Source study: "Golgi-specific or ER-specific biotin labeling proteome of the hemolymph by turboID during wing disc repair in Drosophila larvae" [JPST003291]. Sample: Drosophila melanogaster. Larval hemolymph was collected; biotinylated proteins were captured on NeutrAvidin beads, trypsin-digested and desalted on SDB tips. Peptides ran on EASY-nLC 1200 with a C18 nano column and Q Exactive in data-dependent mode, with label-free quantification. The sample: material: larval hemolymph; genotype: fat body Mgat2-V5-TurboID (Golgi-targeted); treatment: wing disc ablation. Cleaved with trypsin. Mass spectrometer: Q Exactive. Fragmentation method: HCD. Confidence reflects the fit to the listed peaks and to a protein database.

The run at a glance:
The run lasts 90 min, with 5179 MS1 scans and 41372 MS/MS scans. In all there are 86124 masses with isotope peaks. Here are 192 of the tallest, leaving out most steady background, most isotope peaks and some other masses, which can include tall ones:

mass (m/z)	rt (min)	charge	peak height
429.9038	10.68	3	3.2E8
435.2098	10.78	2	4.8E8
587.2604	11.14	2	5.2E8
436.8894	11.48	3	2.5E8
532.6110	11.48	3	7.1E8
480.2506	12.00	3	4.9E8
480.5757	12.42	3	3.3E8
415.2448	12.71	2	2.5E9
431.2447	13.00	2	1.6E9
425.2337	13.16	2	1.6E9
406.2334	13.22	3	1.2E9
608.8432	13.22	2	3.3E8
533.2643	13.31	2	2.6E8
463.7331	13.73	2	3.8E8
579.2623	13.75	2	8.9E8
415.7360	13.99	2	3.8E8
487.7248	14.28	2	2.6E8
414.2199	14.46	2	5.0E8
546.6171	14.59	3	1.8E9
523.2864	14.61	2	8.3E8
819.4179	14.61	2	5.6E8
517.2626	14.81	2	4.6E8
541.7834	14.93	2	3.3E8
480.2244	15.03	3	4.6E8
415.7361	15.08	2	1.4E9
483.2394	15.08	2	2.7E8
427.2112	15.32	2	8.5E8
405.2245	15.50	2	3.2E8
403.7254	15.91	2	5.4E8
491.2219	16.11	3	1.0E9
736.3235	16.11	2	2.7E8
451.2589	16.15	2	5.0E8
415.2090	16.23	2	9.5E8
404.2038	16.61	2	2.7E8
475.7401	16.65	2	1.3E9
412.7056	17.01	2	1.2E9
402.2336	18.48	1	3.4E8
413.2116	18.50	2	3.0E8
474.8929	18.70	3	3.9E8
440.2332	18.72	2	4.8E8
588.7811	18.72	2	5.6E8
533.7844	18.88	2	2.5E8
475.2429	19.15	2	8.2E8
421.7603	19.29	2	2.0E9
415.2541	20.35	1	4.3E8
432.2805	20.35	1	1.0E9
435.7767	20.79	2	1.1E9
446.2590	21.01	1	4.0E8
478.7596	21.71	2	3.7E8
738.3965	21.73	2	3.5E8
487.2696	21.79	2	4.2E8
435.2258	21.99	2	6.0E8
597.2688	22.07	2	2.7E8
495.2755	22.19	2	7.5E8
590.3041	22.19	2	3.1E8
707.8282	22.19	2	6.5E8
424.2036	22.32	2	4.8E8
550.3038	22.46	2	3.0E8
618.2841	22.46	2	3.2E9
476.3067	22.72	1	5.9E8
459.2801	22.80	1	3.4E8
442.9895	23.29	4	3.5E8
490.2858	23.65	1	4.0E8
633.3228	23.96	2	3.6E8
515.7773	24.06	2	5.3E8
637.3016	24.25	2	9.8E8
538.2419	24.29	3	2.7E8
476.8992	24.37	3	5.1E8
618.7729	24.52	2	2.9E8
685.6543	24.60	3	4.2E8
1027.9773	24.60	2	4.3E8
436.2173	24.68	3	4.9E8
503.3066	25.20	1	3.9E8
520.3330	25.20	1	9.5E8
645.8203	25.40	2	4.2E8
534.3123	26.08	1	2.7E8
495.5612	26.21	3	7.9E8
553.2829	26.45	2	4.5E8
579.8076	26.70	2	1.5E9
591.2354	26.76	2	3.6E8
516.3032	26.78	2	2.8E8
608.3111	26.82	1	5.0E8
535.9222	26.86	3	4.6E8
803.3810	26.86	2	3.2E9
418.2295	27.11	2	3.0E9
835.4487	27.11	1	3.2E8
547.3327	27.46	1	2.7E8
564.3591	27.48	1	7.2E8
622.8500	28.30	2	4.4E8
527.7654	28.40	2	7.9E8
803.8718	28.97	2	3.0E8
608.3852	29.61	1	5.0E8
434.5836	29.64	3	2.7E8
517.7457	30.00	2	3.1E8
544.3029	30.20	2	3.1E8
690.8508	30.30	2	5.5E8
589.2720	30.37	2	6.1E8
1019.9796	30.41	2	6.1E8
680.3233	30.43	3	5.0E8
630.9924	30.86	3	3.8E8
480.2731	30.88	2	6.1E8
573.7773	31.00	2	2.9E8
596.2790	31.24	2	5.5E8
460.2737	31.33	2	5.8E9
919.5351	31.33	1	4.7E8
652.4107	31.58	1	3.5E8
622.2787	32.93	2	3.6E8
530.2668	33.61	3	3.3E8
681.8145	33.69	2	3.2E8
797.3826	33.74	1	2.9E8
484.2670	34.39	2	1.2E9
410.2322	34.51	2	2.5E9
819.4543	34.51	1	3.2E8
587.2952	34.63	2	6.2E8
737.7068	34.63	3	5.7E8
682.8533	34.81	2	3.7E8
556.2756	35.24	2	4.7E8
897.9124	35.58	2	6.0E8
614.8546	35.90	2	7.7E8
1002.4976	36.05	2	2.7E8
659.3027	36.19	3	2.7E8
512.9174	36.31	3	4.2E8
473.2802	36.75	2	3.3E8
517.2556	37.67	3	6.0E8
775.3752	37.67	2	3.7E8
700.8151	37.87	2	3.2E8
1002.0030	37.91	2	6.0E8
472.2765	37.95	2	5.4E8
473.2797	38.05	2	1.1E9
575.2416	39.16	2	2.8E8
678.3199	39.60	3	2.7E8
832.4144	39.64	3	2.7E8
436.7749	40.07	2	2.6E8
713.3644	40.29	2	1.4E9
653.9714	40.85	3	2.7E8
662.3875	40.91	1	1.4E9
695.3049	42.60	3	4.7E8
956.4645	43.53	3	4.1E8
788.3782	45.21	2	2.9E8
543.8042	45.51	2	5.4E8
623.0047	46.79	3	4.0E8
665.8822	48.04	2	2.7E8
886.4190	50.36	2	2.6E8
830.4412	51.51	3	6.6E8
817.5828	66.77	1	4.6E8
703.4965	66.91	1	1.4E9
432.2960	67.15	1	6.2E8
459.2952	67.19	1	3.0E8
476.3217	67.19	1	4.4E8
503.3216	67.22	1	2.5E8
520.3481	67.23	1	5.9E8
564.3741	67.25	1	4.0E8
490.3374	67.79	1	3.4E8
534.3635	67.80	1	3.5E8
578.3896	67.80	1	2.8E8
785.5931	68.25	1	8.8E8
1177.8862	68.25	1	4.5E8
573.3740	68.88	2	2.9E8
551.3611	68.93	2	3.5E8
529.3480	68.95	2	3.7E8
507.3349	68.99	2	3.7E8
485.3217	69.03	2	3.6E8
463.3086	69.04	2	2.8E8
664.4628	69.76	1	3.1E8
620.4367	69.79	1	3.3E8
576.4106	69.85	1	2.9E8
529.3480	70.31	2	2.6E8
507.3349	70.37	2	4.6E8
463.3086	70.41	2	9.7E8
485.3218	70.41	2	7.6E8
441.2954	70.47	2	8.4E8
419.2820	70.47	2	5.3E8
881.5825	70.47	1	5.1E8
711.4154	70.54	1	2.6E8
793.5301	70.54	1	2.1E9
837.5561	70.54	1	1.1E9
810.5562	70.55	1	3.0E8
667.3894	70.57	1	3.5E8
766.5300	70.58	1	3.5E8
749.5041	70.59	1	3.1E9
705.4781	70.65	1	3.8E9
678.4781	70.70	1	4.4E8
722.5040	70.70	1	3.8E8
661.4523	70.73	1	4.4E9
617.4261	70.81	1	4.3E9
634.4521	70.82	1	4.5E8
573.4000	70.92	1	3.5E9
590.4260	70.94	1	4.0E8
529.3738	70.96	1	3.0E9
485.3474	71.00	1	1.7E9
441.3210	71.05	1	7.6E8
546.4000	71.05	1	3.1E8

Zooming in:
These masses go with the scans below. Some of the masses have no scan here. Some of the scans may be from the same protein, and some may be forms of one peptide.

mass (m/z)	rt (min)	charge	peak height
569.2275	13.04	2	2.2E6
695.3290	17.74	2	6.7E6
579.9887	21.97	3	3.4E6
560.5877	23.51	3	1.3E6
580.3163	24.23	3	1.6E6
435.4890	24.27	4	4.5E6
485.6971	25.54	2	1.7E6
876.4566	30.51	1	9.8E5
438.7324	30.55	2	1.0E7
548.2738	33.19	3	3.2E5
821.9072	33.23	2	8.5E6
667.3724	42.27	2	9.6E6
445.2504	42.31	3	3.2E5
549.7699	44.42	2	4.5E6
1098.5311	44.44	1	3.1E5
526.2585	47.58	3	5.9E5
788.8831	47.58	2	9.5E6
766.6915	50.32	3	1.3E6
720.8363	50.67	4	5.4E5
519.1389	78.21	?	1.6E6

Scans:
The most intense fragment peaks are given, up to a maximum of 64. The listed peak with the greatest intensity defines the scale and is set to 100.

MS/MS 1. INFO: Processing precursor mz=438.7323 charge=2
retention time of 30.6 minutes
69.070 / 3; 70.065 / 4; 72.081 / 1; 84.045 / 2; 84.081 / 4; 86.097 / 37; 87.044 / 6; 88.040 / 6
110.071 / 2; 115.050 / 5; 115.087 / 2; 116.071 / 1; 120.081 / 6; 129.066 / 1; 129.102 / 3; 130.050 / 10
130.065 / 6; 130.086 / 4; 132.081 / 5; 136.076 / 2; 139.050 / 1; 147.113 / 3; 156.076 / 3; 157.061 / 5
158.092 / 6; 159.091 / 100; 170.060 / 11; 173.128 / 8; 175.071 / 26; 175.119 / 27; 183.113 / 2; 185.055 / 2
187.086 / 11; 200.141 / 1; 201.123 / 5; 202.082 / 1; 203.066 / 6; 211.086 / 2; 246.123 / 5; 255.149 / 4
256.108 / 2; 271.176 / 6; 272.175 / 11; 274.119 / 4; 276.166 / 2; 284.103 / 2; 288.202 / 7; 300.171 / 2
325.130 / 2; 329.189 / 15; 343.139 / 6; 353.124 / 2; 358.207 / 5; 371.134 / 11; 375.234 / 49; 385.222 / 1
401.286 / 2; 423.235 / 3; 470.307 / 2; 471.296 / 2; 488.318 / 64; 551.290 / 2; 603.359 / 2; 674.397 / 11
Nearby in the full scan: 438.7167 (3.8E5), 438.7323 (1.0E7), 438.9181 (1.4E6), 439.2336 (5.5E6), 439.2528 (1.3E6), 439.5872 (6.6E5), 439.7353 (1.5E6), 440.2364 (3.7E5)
Marked peaks: 175.119 y1 +R | 288.202 y2 +L | 375.234 y3 +S | 488.318 y4 +I | 674.397 y5 +W | 203.066 b2 +DS | 158.092 y1-NH3 | 271.176 y2-NH3 | 358.207 y3-NH3 | 470.307 y4-H2O | 471.296 y4-NH3 | 329.189 y5-NH3++ | 185.055 b2-H2O | 371.134 b3-H2O | 88.040 a1 | 175.071 a2 | 173.128 int. IS-CO | 183.113 int. IS-H2O | 201.123 int. IS | 246.123 int. SW-CO | 256.108 int. SW-H2O | 272.175 int. WI-CO | 274.119 int. SW | 300.171 int. WI | 86.097 imm. L/I | 159.091 imm. W
Best hit: DSWISLR [confident]

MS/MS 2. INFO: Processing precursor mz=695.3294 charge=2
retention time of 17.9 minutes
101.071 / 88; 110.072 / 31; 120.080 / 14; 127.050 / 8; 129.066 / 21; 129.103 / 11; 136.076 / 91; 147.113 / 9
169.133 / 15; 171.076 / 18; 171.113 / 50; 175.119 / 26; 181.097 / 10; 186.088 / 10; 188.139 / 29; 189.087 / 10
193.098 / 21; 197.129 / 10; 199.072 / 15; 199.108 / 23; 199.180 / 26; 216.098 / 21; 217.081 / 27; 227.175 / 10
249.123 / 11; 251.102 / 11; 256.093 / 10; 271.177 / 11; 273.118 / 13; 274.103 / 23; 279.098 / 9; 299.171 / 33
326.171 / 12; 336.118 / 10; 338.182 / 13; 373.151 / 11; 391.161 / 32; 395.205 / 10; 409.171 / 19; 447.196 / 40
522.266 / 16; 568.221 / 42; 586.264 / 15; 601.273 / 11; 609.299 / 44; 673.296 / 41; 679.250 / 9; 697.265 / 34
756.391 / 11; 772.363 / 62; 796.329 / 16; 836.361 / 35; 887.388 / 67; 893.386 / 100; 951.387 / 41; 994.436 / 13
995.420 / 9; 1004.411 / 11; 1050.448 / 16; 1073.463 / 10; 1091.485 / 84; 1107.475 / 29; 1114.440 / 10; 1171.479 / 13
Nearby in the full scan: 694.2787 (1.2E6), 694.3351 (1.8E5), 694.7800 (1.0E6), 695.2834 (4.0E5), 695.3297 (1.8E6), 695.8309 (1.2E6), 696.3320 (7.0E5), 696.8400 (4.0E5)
Marked peaks: 147.113 y1 +K | 568.221 y6 | 697.265 y7 +E | 796.329 y8 +V | 893.386 y9 +P | 447.196 y9++ | 994.436 y10 +T | 1091.485 y11 +P | 171.113 b2 +LG | 299.171 b3 +Q | 129.103 y1-H2O | 679.250 y7-H2O | 601.273 y12-H2O++ | 271.177 a3 | 326.171 int. PVE | 101.071 imm. Q
Best hit: LGQPTPVEGGSC[+45.9877]AK [fairly confident]

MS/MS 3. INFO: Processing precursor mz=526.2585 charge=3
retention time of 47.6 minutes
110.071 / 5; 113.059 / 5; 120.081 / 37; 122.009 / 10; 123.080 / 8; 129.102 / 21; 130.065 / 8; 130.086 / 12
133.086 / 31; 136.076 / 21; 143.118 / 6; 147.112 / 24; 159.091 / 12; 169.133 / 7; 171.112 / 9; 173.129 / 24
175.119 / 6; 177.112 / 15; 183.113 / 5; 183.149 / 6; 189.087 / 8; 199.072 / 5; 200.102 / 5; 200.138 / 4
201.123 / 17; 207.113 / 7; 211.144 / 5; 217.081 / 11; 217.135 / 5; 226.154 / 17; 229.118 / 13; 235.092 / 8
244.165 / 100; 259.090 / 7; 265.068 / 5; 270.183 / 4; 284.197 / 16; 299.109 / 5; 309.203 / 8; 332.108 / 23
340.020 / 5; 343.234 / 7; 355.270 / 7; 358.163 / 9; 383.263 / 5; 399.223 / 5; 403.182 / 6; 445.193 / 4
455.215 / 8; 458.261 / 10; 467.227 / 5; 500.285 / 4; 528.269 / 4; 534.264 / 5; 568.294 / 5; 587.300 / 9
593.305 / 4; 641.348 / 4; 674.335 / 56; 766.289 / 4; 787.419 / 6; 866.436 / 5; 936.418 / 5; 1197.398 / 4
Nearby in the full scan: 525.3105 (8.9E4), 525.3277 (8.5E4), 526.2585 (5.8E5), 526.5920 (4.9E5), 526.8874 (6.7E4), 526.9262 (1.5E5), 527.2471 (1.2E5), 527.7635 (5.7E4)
Marked peaks: 147.112 y1 +K | 244.165 y2 +P | 343.234 y3 +V | 458.261 y4 +D | 587.300 y5 +E | 674.335 y6 +S | 787.419 y7 +L | 936.418 y8 +C[+45.9877] | 171.112 b2 +LG | 284.197 b3 +L | 383.263 b4 +V | 641.348 b6 +EE | 129.102 y1-H2O | 130.086 y1-NH3 | 226.154 y2-H2O | 143.118 a2 | 355.270 a4 | 270.183 int. GLV | 332.108 int. SED | 358.163 int. VEE | 399.223 int. GLVE | 445.193 int. LSED
Best hit: LGLVEEC[+45.9877]LSEDVPK [fairly confident]

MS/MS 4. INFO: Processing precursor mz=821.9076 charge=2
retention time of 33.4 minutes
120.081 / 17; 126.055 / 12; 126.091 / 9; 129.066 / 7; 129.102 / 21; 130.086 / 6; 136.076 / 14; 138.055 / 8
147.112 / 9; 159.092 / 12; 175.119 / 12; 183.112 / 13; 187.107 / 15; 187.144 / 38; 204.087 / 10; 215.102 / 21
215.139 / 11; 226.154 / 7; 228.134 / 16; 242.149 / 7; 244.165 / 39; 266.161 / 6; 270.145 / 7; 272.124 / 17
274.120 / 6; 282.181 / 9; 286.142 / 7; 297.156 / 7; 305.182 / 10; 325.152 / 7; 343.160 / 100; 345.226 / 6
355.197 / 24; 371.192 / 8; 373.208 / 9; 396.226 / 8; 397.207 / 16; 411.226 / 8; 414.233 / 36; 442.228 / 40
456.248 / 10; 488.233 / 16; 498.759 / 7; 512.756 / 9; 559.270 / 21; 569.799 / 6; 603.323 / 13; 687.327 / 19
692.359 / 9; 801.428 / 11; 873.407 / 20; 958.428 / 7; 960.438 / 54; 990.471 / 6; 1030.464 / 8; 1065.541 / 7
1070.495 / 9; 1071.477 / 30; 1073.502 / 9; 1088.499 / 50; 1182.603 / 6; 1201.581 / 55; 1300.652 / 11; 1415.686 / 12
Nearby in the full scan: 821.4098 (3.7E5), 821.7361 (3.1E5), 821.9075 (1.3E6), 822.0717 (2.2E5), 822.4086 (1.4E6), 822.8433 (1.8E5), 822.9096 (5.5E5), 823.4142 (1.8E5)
Marked peaks: 147.112 y1 +K | 244.165 y2 +P | 373.208 y3 +E | 488.233 y4 +D | 559.270 y5 +A | 687.327 y6 +Q | 873.407 y7 +W | 960.438 y8 +S | 1088.499 y9 +Q | 1201.581 y10 +I | 1300.652 y11 +V | 1415.686 y12 +D | 129.066 b2 +AG | 228.134 b3 +V | 343.160 b4 +D | 442.228 b5 +V | 129.102 y1-H2O | 130.086 y1-NH3 | 226.154 y2-H2O | 355.197 y3-H2O | 1070.495 y9-H2O | 1071.477 y9-NH3 | 325.152 b4-H2O | 414.233 a5 | 187.107 int. VD-CO | 215.102 int. VD | 242.149 int. IQ | 272.124 int. GVD | 274.120 int. SW | 371.192 int. GVDV | 159.092 imm. W
Best hit: AGVDVIQSWQADEPK [confident]

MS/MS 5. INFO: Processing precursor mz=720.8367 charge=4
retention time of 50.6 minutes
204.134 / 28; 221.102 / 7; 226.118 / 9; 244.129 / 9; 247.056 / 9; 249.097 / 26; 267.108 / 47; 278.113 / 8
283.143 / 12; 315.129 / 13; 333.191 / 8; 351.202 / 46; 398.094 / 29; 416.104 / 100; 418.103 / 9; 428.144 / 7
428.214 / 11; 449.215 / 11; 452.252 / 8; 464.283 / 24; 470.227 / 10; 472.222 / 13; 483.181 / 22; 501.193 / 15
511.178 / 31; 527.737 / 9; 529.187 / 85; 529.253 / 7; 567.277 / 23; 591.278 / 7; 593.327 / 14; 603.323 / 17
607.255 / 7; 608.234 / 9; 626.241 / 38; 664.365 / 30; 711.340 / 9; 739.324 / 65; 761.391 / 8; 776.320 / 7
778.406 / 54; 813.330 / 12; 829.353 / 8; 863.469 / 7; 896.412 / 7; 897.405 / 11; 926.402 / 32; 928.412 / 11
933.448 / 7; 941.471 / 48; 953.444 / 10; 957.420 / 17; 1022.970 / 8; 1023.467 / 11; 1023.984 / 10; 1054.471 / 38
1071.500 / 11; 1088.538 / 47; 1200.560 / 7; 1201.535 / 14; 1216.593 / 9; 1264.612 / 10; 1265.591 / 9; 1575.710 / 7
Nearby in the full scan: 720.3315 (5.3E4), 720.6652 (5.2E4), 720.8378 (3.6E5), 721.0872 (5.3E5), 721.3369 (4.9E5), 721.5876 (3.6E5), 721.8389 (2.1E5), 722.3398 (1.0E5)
Marked peaks: 204.134 y2 +GK | 351.202 y3 +F | 464.283 y4 +L | 593.327 y5 +E | 664.365 y6 +A | 778.406 y7 +N | 941.471 y8 +Y | 1088.538 y9 +F | 1216.593 y10 +Q | 1022.970 y17++ | 1071.500 y18++ +P | 267.108 b2 +EH | 416.104 b3 +C[+45.9877] | 529.187 b4 +I | 626.241 b5 +P | 739.324 b6 +L | 776.320 b13++ | 333.191 y3-H2O | 249.097 b2-H2O | 398.094 b3-H2O | 511.178 b4-H2O | 608.234 b5-H2O | 501.193 a4 | 244.129 int. KD | 247.056 int. PC[+45.9877] | 278.113 int. YN | 315.129 int. NAE | 428.214 int. NAEL | 452.252 int. PPEK | 470.227 int. PEKD | 567.277 int. PPEKD | 1023.467 y17++ iso1
Best hit: EHC[+45.9877]IPLPPEKDPC[+45.9877]LQFYNAELFGK [fairly confident]

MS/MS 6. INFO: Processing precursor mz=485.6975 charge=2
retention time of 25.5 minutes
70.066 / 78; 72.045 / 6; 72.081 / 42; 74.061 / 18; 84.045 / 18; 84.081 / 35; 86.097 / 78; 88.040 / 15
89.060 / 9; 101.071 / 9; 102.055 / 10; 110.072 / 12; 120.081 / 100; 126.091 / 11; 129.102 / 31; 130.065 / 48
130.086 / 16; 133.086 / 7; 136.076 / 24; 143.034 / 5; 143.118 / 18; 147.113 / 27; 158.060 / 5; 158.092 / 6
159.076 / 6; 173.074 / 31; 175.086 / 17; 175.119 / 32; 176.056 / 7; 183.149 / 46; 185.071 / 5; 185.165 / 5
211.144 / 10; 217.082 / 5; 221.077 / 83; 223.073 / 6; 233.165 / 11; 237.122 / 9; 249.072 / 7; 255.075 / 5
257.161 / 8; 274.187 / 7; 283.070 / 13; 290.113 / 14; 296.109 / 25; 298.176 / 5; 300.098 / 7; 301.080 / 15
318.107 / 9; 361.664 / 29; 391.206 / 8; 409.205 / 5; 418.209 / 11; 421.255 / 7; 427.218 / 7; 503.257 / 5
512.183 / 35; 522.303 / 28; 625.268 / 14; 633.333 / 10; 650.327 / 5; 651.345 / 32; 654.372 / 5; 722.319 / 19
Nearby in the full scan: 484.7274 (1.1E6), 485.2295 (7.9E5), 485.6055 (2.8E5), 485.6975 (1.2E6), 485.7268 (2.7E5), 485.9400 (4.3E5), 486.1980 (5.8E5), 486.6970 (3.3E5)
Marked peaks: 147.113 y1 +K | 296.109 y2 +C[+45.9877] | 512.183 y4 +SE | 625.268 y5 +I | 722.319 y6 +P | 361.664 y6++ | 249.072 b2 +C[+45.9877]V | 129.102 y1-H2O | 130.086 y1-NH3 | 221.077 a2 | 298.176 int. PIS | 427.218 int. PISE | 70.066 imm. P | 72.081 imm. V | 84.045 imm. E-H2O | 84.081 imm. K-NH3 | 86.097 imm. L/I | 102.055 imm. E
Best hit: C[+45.9877]VPISEC[+45.9877]K [leaning]

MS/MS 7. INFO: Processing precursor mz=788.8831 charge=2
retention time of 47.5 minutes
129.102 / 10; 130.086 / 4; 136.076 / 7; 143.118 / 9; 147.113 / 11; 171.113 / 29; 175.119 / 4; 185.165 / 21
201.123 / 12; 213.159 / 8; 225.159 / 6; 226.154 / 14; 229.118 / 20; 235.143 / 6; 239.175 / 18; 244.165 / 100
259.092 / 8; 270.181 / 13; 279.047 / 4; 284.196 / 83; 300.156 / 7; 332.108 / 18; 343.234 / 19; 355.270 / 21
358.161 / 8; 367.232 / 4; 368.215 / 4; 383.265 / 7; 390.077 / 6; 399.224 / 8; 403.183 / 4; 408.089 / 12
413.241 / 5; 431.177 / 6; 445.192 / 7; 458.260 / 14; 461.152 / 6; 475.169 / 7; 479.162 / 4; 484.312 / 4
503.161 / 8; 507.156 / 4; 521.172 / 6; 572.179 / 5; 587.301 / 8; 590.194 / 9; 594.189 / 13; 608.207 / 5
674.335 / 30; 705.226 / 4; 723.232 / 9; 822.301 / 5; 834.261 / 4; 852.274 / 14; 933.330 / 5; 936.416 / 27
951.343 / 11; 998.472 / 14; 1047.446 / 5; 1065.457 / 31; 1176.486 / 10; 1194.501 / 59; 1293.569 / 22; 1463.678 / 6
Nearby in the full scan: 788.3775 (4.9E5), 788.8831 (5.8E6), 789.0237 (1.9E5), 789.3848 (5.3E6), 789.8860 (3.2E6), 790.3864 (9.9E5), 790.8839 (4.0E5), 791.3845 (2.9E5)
Same neutral mass as scan 3, in a different charge state and at about the same time. The peaks in common include scan 3's b4, y1, y2, y3, y4, y5, y6 and y8.
Marked peaks: 147.113 y1 +K | 244.165 y2 +P | 343.234 y3 +V | 458.260 y4 +D | 587.301 y5 +E | 674.335 y6 +S | 936.416 y8 +C[+45.9877]L | 1065.457 y9 +E | 1194.501 y10 +E | 1293.569 y11 +V | 1463.678 y13 +GL | 171.113 b2 +LG | 284.196 b3 +L | 383.265 b4 +V | 129.102 y1-H2O | 130.086 y1-NH3 | 226.154 y2-H2O | 1047.446 y9-H2O | 1176.486 y10-H2O | 143.118 a2 | 355.270 a4 | 185.165 int. LV-CO | 201.123 int. LS | 213.159 int. LV | 229.118 int. VE | 259.092 int. EE | 270.181 int. GLV | 279.047 int. EC[+45.9877] | 332.108 int. SED | 358.161 int. VEE | 390.077 int. EEC[+45.9877]-H2O | 399.224 int. GLVE | 408.089 int. EEC[+45.9877] | 431.177 int. SEDV | 445.192 int. LSED | 479.162 int. EC[+45.9877]LS | 507.156 int. VEEC[+45.9877] | 521.172 int. EEC[+45.9877]L
Best hit: LGLVEEC[+45.9877]LSEDVPK [fairly confident]

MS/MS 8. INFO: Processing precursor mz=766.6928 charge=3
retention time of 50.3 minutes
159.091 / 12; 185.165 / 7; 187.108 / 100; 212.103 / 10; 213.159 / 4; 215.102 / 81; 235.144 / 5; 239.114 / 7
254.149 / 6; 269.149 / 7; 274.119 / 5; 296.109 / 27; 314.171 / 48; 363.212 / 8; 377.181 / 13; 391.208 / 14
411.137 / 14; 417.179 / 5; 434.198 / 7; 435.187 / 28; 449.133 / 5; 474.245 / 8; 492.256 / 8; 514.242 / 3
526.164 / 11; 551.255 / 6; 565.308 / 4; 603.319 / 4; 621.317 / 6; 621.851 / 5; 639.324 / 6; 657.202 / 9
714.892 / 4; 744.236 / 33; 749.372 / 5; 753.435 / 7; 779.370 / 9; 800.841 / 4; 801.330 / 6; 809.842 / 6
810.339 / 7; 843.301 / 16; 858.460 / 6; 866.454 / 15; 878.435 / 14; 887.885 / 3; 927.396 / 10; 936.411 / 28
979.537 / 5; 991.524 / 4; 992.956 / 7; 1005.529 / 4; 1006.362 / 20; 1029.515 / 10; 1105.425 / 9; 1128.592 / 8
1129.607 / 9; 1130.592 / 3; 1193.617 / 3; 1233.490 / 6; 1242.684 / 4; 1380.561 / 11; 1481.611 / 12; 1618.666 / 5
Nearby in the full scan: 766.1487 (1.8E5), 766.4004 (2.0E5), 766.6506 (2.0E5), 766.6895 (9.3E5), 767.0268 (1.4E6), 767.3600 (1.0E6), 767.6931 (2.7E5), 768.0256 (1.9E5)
Marked peaks: 296.109 y2 +C[+45.9877]K | 411.137 y3 +D | 526.164 y4 +D | 657.202 y5 +M | 744.236 y6 +S | 843.301 y7 +V | 1006.362 y8 +Y | 1105.425 y9 +V | 1233.490 y10 +Q | 1380.561 y11 +F | 1481.611 y12 +T | 1618.666 y13 +H | 809.842 y13++ | 887.885 y15++ +GV | 936.411 y16++ +P | 992.956 y17++ +L | 215.102 b2 +DV | 314.171 b3 +V | 1193.617 b11 | 800.841 y13-H2O++ | 801.330 y13-NH3++ | 927.396 y16-H2O++ | 878.435 b16-NH3++ | 187.108 a2 | 185.165 int. VL-CO | 213.159 int. VL | 239.114 int. HT | 254.149 int. PGV | 377.181 int. TFQ | 391.208 int. PGVH | 449.133 int. SMDD | 492.256 int. PGVHT | 514.242 int. HTFQ | 639.324 int. PGVHTF | 810.339 y13++ iso1
Best hit: DVVLPGVHTFQVYVSMDDC[+45.9877]K [fairly confident]

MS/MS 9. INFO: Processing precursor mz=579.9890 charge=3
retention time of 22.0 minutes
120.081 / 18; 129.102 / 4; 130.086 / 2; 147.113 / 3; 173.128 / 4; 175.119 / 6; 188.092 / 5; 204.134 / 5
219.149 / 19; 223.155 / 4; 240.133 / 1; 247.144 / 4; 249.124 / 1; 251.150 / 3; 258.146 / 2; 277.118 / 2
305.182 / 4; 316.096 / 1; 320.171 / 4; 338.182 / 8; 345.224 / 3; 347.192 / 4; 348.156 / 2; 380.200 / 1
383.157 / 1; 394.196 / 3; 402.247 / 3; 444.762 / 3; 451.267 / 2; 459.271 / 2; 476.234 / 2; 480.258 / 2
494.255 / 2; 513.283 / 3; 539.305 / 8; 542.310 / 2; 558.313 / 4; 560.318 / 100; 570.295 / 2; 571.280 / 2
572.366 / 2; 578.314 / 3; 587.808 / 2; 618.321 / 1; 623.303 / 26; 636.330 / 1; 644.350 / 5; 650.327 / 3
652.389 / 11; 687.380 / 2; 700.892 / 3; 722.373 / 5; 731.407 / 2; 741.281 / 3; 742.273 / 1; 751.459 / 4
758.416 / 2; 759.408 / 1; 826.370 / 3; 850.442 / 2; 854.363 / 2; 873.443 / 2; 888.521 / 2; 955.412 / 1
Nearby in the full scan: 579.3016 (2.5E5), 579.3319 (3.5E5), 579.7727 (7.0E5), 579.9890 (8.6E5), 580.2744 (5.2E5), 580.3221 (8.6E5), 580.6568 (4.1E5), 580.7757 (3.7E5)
Marked peaks: 175.119 y1 +R | 402.247 y3 +VQ | 539.305 y4 +H | 652.389 y5 +I | 751.459 y6 +V | 888.521 y7 +H | 444.762 y7++ | 587.808 y10++ +NGD | 644.350 y11++ +L | 700.892 y12++ +I | 513.283 y13+++ +H | 338.182 b3 +SLH | 451.267 b4 +I | 850.442 b8 | 494.255 b9++ +H | 320.171 b3-H2O | 173.128 a2
Best hit: SLHILNGDHVIHVQR [confident]
Further peaks fit a co-eluting peptide: QGVDADINGLR (2+), giving 345.224 y3 | 459.271 y4 | 687.380 y6 | 758.416 y7 | 873.443 y8

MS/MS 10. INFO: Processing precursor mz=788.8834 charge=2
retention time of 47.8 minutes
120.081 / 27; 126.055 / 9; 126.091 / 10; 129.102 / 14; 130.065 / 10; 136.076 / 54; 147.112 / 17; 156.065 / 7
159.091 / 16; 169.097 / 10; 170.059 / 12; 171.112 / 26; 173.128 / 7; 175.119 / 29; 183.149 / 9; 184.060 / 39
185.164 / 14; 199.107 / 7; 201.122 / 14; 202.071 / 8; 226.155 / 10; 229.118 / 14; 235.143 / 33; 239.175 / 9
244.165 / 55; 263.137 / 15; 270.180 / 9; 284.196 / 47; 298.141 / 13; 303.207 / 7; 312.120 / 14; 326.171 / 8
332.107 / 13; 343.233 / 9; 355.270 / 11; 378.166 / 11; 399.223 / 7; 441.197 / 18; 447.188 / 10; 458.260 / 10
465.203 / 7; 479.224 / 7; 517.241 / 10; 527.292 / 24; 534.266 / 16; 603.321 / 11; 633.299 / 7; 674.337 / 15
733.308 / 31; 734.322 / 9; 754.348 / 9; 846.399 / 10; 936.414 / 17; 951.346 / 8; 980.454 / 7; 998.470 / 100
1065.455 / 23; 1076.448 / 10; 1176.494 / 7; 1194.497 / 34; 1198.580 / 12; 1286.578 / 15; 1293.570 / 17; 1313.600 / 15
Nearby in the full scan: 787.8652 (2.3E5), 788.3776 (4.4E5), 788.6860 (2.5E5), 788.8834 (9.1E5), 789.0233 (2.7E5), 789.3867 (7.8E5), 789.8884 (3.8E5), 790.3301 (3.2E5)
Same precursor as scan 7 and at about the same time. The peaks in common include scan 7's y2, y3, y4, y6, y8, y9, y10 and y11.
Marked peaks: 147.112 y1 +K | 244.165 y2 +P | 343.233 y3 +V | 458.260 y4 +D | 674.337 y6 +SE | 936.414 y8 +C[+45.9877]L | 1065.455 y9 +E | 1194.497 y10 +E | 1293.570 y11 +V | 171.112 b2 +LG | 284.196 b3 +L | 129.102 y1-H2O | 226.155 y2-H2O | 1176.494 y10-H2O | 270.180 int. GLV | 332.107 int. SED | 399.223 int. GLVE | 441.197 int. EDVP
Best hit: LGLVEEC[+45.9877]LSEDVPK [fairly confident]
Further peaks fit a co-eluting peptide: YVDSLPFGYPFDR (2+), giving 175.119 y1 | 263.137 b2 | 378.166 b3 | 534.266 y4 | 754.348 y6 | 998.470 y8 | 1198.580 y10

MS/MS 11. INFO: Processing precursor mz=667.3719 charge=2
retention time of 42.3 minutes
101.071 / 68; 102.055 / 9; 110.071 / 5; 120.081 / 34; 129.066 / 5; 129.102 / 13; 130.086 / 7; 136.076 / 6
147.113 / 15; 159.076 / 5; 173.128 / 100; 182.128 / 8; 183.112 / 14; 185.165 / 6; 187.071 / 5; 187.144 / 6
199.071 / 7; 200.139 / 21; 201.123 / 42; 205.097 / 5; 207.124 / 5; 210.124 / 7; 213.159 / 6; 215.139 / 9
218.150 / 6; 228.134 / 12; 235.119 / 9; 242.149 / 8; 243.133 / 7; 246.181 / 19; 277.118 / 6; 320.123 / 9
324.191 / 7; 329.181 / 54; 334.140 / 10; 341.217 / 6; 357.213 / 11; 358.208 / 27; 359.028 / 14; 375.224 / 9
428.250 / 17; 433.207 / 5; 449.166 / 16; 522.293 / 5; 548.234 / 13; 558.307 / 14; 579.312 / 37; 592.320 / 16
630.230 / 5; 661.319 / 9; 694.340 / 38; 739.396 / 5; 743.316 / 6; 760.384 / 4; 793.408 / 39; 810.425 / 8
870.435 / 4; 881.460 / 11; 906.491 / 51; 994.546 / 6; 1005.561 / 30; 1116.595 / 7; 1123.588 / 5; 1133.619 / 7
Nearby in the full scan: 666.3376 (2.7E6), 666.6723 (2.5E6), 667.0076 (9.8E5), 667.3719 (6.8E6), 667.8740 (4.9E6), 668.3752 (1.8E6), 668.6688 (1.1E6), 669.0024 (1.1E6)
Marked peaks: 147.113 y1 +K | 246.181 y2 +V | 375.224 y3 +E | 522.293 y4 +F | 579.312 y5 +G | 694.340 y6 +D | 793.408 y7 +V | 906.491 y8 +L | 1005.561 y9 +V | 1133.619 y10 +Q | 201.123 b2 +SL | 329.181 b3 +Q | 428.250 b4 +V | 129.102 y1-H2O | 130.086 y1-NH3 | 357.213 y3-H2O | 1116.595 y10-NH3 | 558.307 y10-H2O++ | 183.112 b2-H2O | 173.128 a2 | 185.165 int. VL-CO | 200.139 int. QV-CO | 205.097 int. GF | 213.159 int. VL | 228.134 int. QV | 242.149 int. LQ | 277.118 int. FE | 320.123 int. DGF | 334.140 int. GFE | 341.217 int. LQV | 433.207 int. GFEV | 449.166 int. DGFE | 101.071 imm. Q | 102.055 imm. E | 120.081 imm. F
Best hit: SLQVLVDGFEVK [confident]
Further peaks fit a co-eluting peptide: QSDSETLLELAAFPHPNK (3+), giving 358.208 y3 | 592.320 y5 | 810.425 y7 | 881.460 y8 | 994.546 y9 | 1123.588 y10

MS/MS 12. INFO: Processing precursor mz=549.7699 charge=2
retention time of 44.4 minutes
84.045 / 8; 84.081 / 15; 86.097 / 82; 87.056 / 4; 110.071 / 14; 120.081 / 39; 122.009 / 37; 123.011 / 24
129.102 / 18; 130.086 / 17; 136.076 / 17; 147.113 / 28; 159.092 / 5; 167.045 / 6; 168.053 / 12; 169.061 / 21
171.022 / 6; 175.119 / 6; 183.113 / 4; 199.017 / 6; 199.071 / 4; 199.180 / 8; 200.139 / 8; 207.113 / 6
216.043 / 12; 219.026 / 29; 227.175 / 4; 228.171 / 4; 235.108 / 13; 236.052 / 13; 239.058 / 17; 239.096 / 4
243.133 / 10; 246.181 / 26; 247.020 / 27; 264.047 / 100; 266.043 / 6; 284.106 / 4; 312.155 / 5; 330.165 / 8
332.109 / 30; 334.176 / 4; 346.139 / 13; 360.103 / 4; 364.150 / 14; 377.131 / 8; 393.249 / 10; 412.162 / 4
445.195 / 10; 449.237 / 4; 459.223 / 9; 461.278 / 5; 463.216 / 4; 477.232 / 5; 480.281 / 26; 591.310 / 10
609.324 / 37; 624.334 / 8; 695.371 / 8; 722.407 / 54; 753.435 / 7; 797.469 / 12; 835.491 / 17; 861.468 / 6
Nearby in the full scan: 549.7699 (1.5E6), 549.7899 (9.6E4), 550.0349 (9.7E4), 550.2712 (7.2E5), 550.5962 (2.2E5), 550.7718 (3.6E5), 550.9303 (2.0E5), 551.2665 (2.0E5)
Marked peaks: 147.113 y1 +K | 246.181 y2 +V | 393.249 y3 +F | 480.281 y4 +S | 609.324 y5 +E | 722.407 y6 +L | 835.491 y7 +I | 264.047 b2 +C[+45.9877]N | 377.131 b3 +I | 129.102 y1-H2O | 130.086 y1-NH3 | 228.171 y2-H2O | 591.310 y5-H2O | 247.020 b2-NH3 | 360.103 b3-NH3 | 122.009 a1 | 236.052 a2 | 199.180 int. IL-CO | 207.113 int. SF-CO | 227.175 int. IL | 235.108 int. SF | 243.133 int. LE | 312.155 int. LES-H2O | 330.165 int. LES | 334.176 int. SFV | 346.139 int. ESF-H2O | 364.150 int. ESF | 463.216 int. ESFV | 477.232 int. LESF | 84.045 imm. E-H2O | 84.081 imm. K-NH3 | 86.097 imm. L/I | 87.056 imm. N | 120.081 imm. F
Best hit: C[+45.9877]NILESFVK [fairly confident]

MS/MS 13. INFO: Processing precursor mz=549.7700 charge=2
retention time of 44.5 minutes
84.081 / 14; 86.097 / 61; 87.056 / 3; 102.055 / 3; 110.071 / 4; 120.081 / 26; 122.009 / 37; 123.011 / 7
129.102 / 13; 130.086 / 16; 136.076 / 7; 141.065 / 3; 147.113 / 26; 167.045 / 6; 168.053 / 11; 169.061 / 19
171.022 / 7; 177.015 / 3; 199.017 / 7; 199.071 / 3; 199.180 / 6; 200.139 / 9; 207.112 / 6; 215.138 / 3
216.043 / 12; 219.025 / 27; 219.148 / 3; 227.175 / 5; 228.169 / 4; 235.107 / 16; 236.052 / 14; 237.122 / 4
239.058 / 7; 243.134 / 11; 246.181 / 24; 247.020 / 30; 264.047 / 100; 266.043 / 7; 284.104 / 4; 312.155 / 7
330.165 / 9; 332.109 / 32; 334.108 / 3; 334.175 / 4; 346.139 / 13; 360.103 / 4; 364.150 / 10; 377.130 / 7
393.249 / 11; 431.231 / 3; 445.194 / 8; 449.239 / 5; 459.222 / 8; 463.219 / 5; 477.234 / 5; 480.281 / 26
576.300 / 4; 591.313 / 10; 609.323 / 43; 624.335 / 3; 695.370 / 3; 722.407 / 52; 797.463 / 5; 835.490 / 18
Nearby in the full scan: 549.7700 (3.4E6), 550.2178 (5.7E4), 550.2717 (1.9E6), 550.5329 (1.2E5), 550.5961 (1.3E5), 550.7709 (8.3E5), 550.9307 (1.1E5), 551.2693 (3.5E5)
Same precursor as scan 12 and at about the same time. Shared peaks include that scan's b3, y1, y2, y3, y4, y5, y6 and y7.
Marked peaks: 147.113 y1 +K | 246.181 y2 +V | 393.249 y3 +F | 480.281 y4 +S | 609.323 y5 +E | 722.407 y6 +L | 835.490 y7 +I | 264.047 b2 +C[+45.9877]N | 377.130 b3 +I | 129.102 y1-H2O | 130.086 y1-NH3 | 228.169 y2-H2O | 591.313 y5-H2O | 247.020 b2-NH3 | 360.103 b3-NH3 | 122.009 a1 | 236.052 a2 | 199.180 int. IL-CO | 207.112 int. SF-CO | 215.138 int. LE-CO | 227.175 int. IL | 235.107 int. SF | 243.134 int. LE | 312.155 int. LES-H2O | 330.165 int. LES | 334.175 int. SFV | 346.139 int. ESF-H2O | 364.150 int. ESF | 463.219 int. ESFV | 477.234 int. LESF | 84.081 imm. K-NH3 | 86.097 imm. L/I | 87.056 imm. N | 102.055 imm. E | 120.081 imm. F | 123.011 a1 iso1
Best hit: C[+45.9877]NILESFVK [fairly confident]

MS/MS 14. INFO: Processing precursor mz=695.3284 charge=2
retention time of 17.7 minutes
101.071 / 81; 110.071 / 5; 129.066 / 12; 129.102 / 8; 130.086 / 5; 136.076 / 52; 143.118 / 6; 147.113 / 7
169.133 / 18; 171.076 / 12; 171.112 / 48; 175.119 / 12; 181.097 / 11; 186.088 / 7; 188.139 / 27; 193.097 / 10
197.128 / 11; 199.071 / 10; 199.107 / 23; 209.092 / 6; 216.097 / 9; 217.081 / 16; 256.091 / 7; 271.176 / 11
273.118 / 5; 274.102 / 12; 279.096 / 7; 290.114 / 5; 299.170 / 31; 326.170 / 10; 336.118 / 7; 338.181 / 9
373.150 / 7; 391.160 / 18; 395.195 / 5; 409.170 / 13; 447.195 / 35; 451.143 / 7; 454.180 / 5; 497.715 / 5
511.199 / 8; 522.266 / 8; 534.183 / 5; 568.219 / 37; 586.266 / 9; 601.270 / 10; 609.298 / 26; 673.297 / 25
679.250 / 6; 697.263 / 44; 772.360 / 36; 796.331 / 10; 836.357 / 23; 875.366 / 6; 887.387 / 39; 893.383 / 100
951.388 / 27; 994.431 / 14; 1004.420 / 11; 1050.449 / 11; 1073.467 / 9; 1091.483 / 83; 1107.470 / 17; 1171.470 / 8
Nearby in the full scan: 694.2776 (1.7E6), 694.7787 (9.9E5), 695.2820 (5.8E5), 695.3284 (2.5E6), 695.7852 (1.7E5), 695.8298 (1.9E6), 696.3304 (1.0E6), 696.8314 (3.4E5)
Same precursor as scan 2 and at about the same time. Recurring here: scan 2's y1, y6, y7, y8, y9, y9++, y10 and y11.
Marked peaks: 147.113 y1 +K | 454.180 y4 +SC[+45.9877]A | 511.199 y5 +G | 568.219 y6 +G | 697.263 y7 +E | 796.331 y8 +V | 893.383 y9 +P | 447.195 y9++ | 994.431 y10 +T | 497.715 y10++ | 1091.483 y11 +P | 171.112 b2 +LG | 299.170 b3 +Q | 129.102 y1-H2O | 130.086 y1-NH3 | 679.250 y7-H2O | 875.366 y9-H2O | 1073.467 y11-H2O | 601.270 y12-H2O++ | 143.118 a2 | 271.176 a3 | 169.133 int. PV-CO | 181.097 int. PT-H2O | 186.088 int. GQ | 197.128 int. PV | 199.107 int. PT | 326.170 int. PVE | 101.071 imm. Q
Best hit: LGQPTPVEGGSC[+45.9877]AK [fairly confident]
Further peaks fit a co-eluting peptide: TNGYDYSTM[Oxidation]YR (2+), giving 175.119 y1 | 216.097 b2 | 273.118 b3 | 338.181 y2 | 586.266 y4 | 673.297 y5 | 836.357 y6 | 951.388 y7 | 1171.470 y9

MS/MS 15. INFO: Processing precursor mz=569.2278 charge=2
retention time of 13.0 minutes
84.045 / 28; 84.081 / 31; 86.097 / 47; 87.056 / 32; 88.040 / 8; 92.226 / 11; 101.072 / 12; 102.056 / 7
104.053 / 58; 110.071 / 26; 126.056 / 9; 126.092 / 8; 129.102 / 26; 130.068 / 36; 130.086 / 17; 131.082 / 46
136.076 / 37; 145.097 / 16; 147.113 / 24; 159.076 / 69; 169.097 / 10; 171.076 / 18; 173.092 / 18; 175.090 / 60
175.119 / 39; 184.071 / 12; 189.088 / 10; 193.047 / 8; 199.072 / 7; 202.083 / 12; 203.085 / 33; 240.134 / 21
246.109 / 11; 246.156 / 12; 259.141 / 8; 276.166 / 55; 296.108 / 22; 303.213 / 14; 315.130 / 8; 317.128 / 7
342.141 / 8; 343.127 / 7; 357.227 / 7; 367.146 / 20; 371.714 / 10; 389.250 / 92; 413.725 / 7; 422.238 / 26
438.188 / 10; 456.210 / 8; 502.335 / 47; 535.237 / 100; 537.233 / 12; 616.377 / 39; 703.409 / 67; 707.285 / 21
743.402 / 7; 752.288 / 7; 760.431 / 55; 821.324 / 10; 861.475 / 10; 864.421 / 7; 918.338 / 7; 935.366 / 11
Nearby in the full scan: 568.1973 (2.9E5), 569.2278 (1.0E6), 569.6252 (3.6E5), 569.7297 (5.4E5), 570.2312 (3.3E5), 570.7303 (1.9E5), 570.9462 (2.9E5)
Marked peaks: 147.113 y1 +K | 296.108 y2 +C[+45.9877] | 367.146 y3 +A | 438.188 y4 +A | 535.237 y5 +P | 707.285 y7 +GD | 821.324 y8 +N | 935.366 y9 +N | 203.085 b2 +MA | 317.128 b3 +N | 129.102 y1-H2O | 130.086 y1-NH3 | 918.338 y9-NH3 | 175.090 a2 | 240.134 int. PAA | 84.081 imm. K-NH3 | 87.056 imm. N | 88.040 imm. D | 104.053 imm. M
Best hit: MANNGDPAAC[+45.9877]K [fairly confident]

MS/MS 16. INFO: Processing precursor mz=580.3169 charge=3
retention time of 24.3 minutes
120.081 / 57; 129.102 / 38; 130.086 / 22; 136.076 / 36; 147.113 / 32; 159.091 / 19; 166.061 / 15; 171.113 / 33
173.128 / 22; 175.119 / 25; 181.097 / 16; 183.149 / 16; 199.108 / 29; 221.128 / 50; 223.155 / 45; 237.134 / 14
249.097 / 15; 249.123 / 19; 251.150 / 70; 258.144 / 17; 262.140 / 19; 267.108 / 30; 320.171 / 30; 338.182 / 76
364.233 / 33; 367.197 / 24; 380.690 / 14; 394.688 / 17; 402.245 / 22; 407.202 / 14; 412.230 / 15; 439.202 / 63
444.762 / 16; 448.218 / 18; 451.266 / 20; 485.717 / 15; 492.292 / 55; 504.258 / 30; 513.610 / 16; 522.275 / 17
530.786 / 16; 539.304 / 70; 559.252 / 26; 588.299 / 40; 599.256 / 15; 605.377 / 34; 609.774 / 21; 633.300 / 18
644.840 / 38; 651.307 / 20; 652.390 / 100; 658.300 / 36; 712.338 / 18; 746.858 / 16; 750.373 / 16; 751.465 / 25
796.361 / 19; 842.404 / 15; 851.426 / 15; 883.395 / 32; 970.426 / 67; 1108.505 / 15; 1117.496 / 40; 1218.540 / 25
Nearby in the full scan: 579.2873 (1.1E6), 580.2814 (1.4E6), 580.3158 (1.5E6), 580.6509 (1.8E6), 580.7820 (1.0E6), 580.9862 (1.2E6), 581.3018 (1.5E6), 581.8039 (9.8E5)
Against scan 9, this peptide measures about 0.98 Da heavier. Recurring here: scan 9's b3, b4, y1, y3, y4, y5 and y7++. Shifted by that mass, divided by the ion's charge: that scan's b8 to 851.426, y10++ to 588.299, y11++ to 644.840, y13+++ to 513.610.
Marked peaks: 175.119 y1 +R | 402.245 y3 +VQ | 539.304 y4 +H | 652.390 y5 +I | 444.762 y7++ +HV | 530.786 y9++ +GD | 588.299 y10++ +N[Deamidated] | 644.840 y11++ +L | 513.610 y13+++ +HI | 338.182 b3 +SLH | 451.266 b4 +I | 851.426 b8 | 522.275 y4-NH3 | 320.171 b3-H2O | 173.128 a2 | 364.233 int. LHI
Best hit: SLHILN[Deamidated]GDHVIHVQR [confident]

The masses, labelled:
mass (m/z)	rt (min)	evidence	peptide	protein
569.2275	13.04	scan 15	MANNGDPAAC[+45.9877]K	Hml
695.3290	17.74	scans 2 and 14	LGQPTPVEGGSC[+45.9877]AK	Hml
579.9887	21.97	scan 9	SLHILNGDHVIHVQR	Hml
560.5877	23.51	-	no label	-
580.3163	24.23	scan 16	SLHILN[Deamidated]GDHVIHVQR	Hml
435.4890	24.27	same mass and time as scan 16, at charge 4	SLHILN[Deamidated]GDHVIHVQR	Hml
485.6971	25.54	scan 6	C[+45.9877]VPISEC[+45.9877]K (uncertain)	Hml, if the peptide is right
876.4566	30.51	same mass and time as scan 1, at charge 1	DSWISLR	Hml
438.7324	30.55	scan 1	DSWISLR	Hml
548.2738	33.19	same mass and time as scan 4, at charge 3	AGVDVIQSWQADEPK	Hml
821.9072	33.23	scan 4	AGVDVIQSWQADEPK	Hml
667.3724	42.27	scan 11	SLQVLVDGFEVK	Hml
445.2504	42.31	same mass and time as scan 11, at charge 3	SLQVLVDGFEVK	Hml
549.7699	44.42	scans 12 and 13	C[+45.9877]NILESFVK	Hml
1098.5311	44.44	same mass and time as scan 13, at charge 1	C[+45.9877]NILESFVK	Hml
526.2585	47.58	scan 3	LGLVEEC[+45.9877]LSEDVPK	Hml
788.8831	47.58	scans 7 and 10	LGLVEEC[+45.9877]LSEDVPK	Hml
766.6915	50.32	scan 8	DVVLPGVHTFQVYVSMDDC[+45.9877]K	Hml
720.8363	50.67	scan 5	EHC[+45.9877]IPLPPEKDPC[+45.9877]LQFYNAELFGK	Hml
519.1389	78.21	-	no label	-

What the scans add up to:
- Scans 1, 2, 3, 4, 5, 7, 8, 9, 10, 11, 12, 13, 14, 15 and 16: 10 peptides of Hemolectin, isoform A (Hml, Q9VU94). These scans cover residues 2931-2950, 3064-3083, 3085-3113, 3120-3131, 3137-3143 and 3207-3259 of its 3843 residues. Scan 6 may belong here too.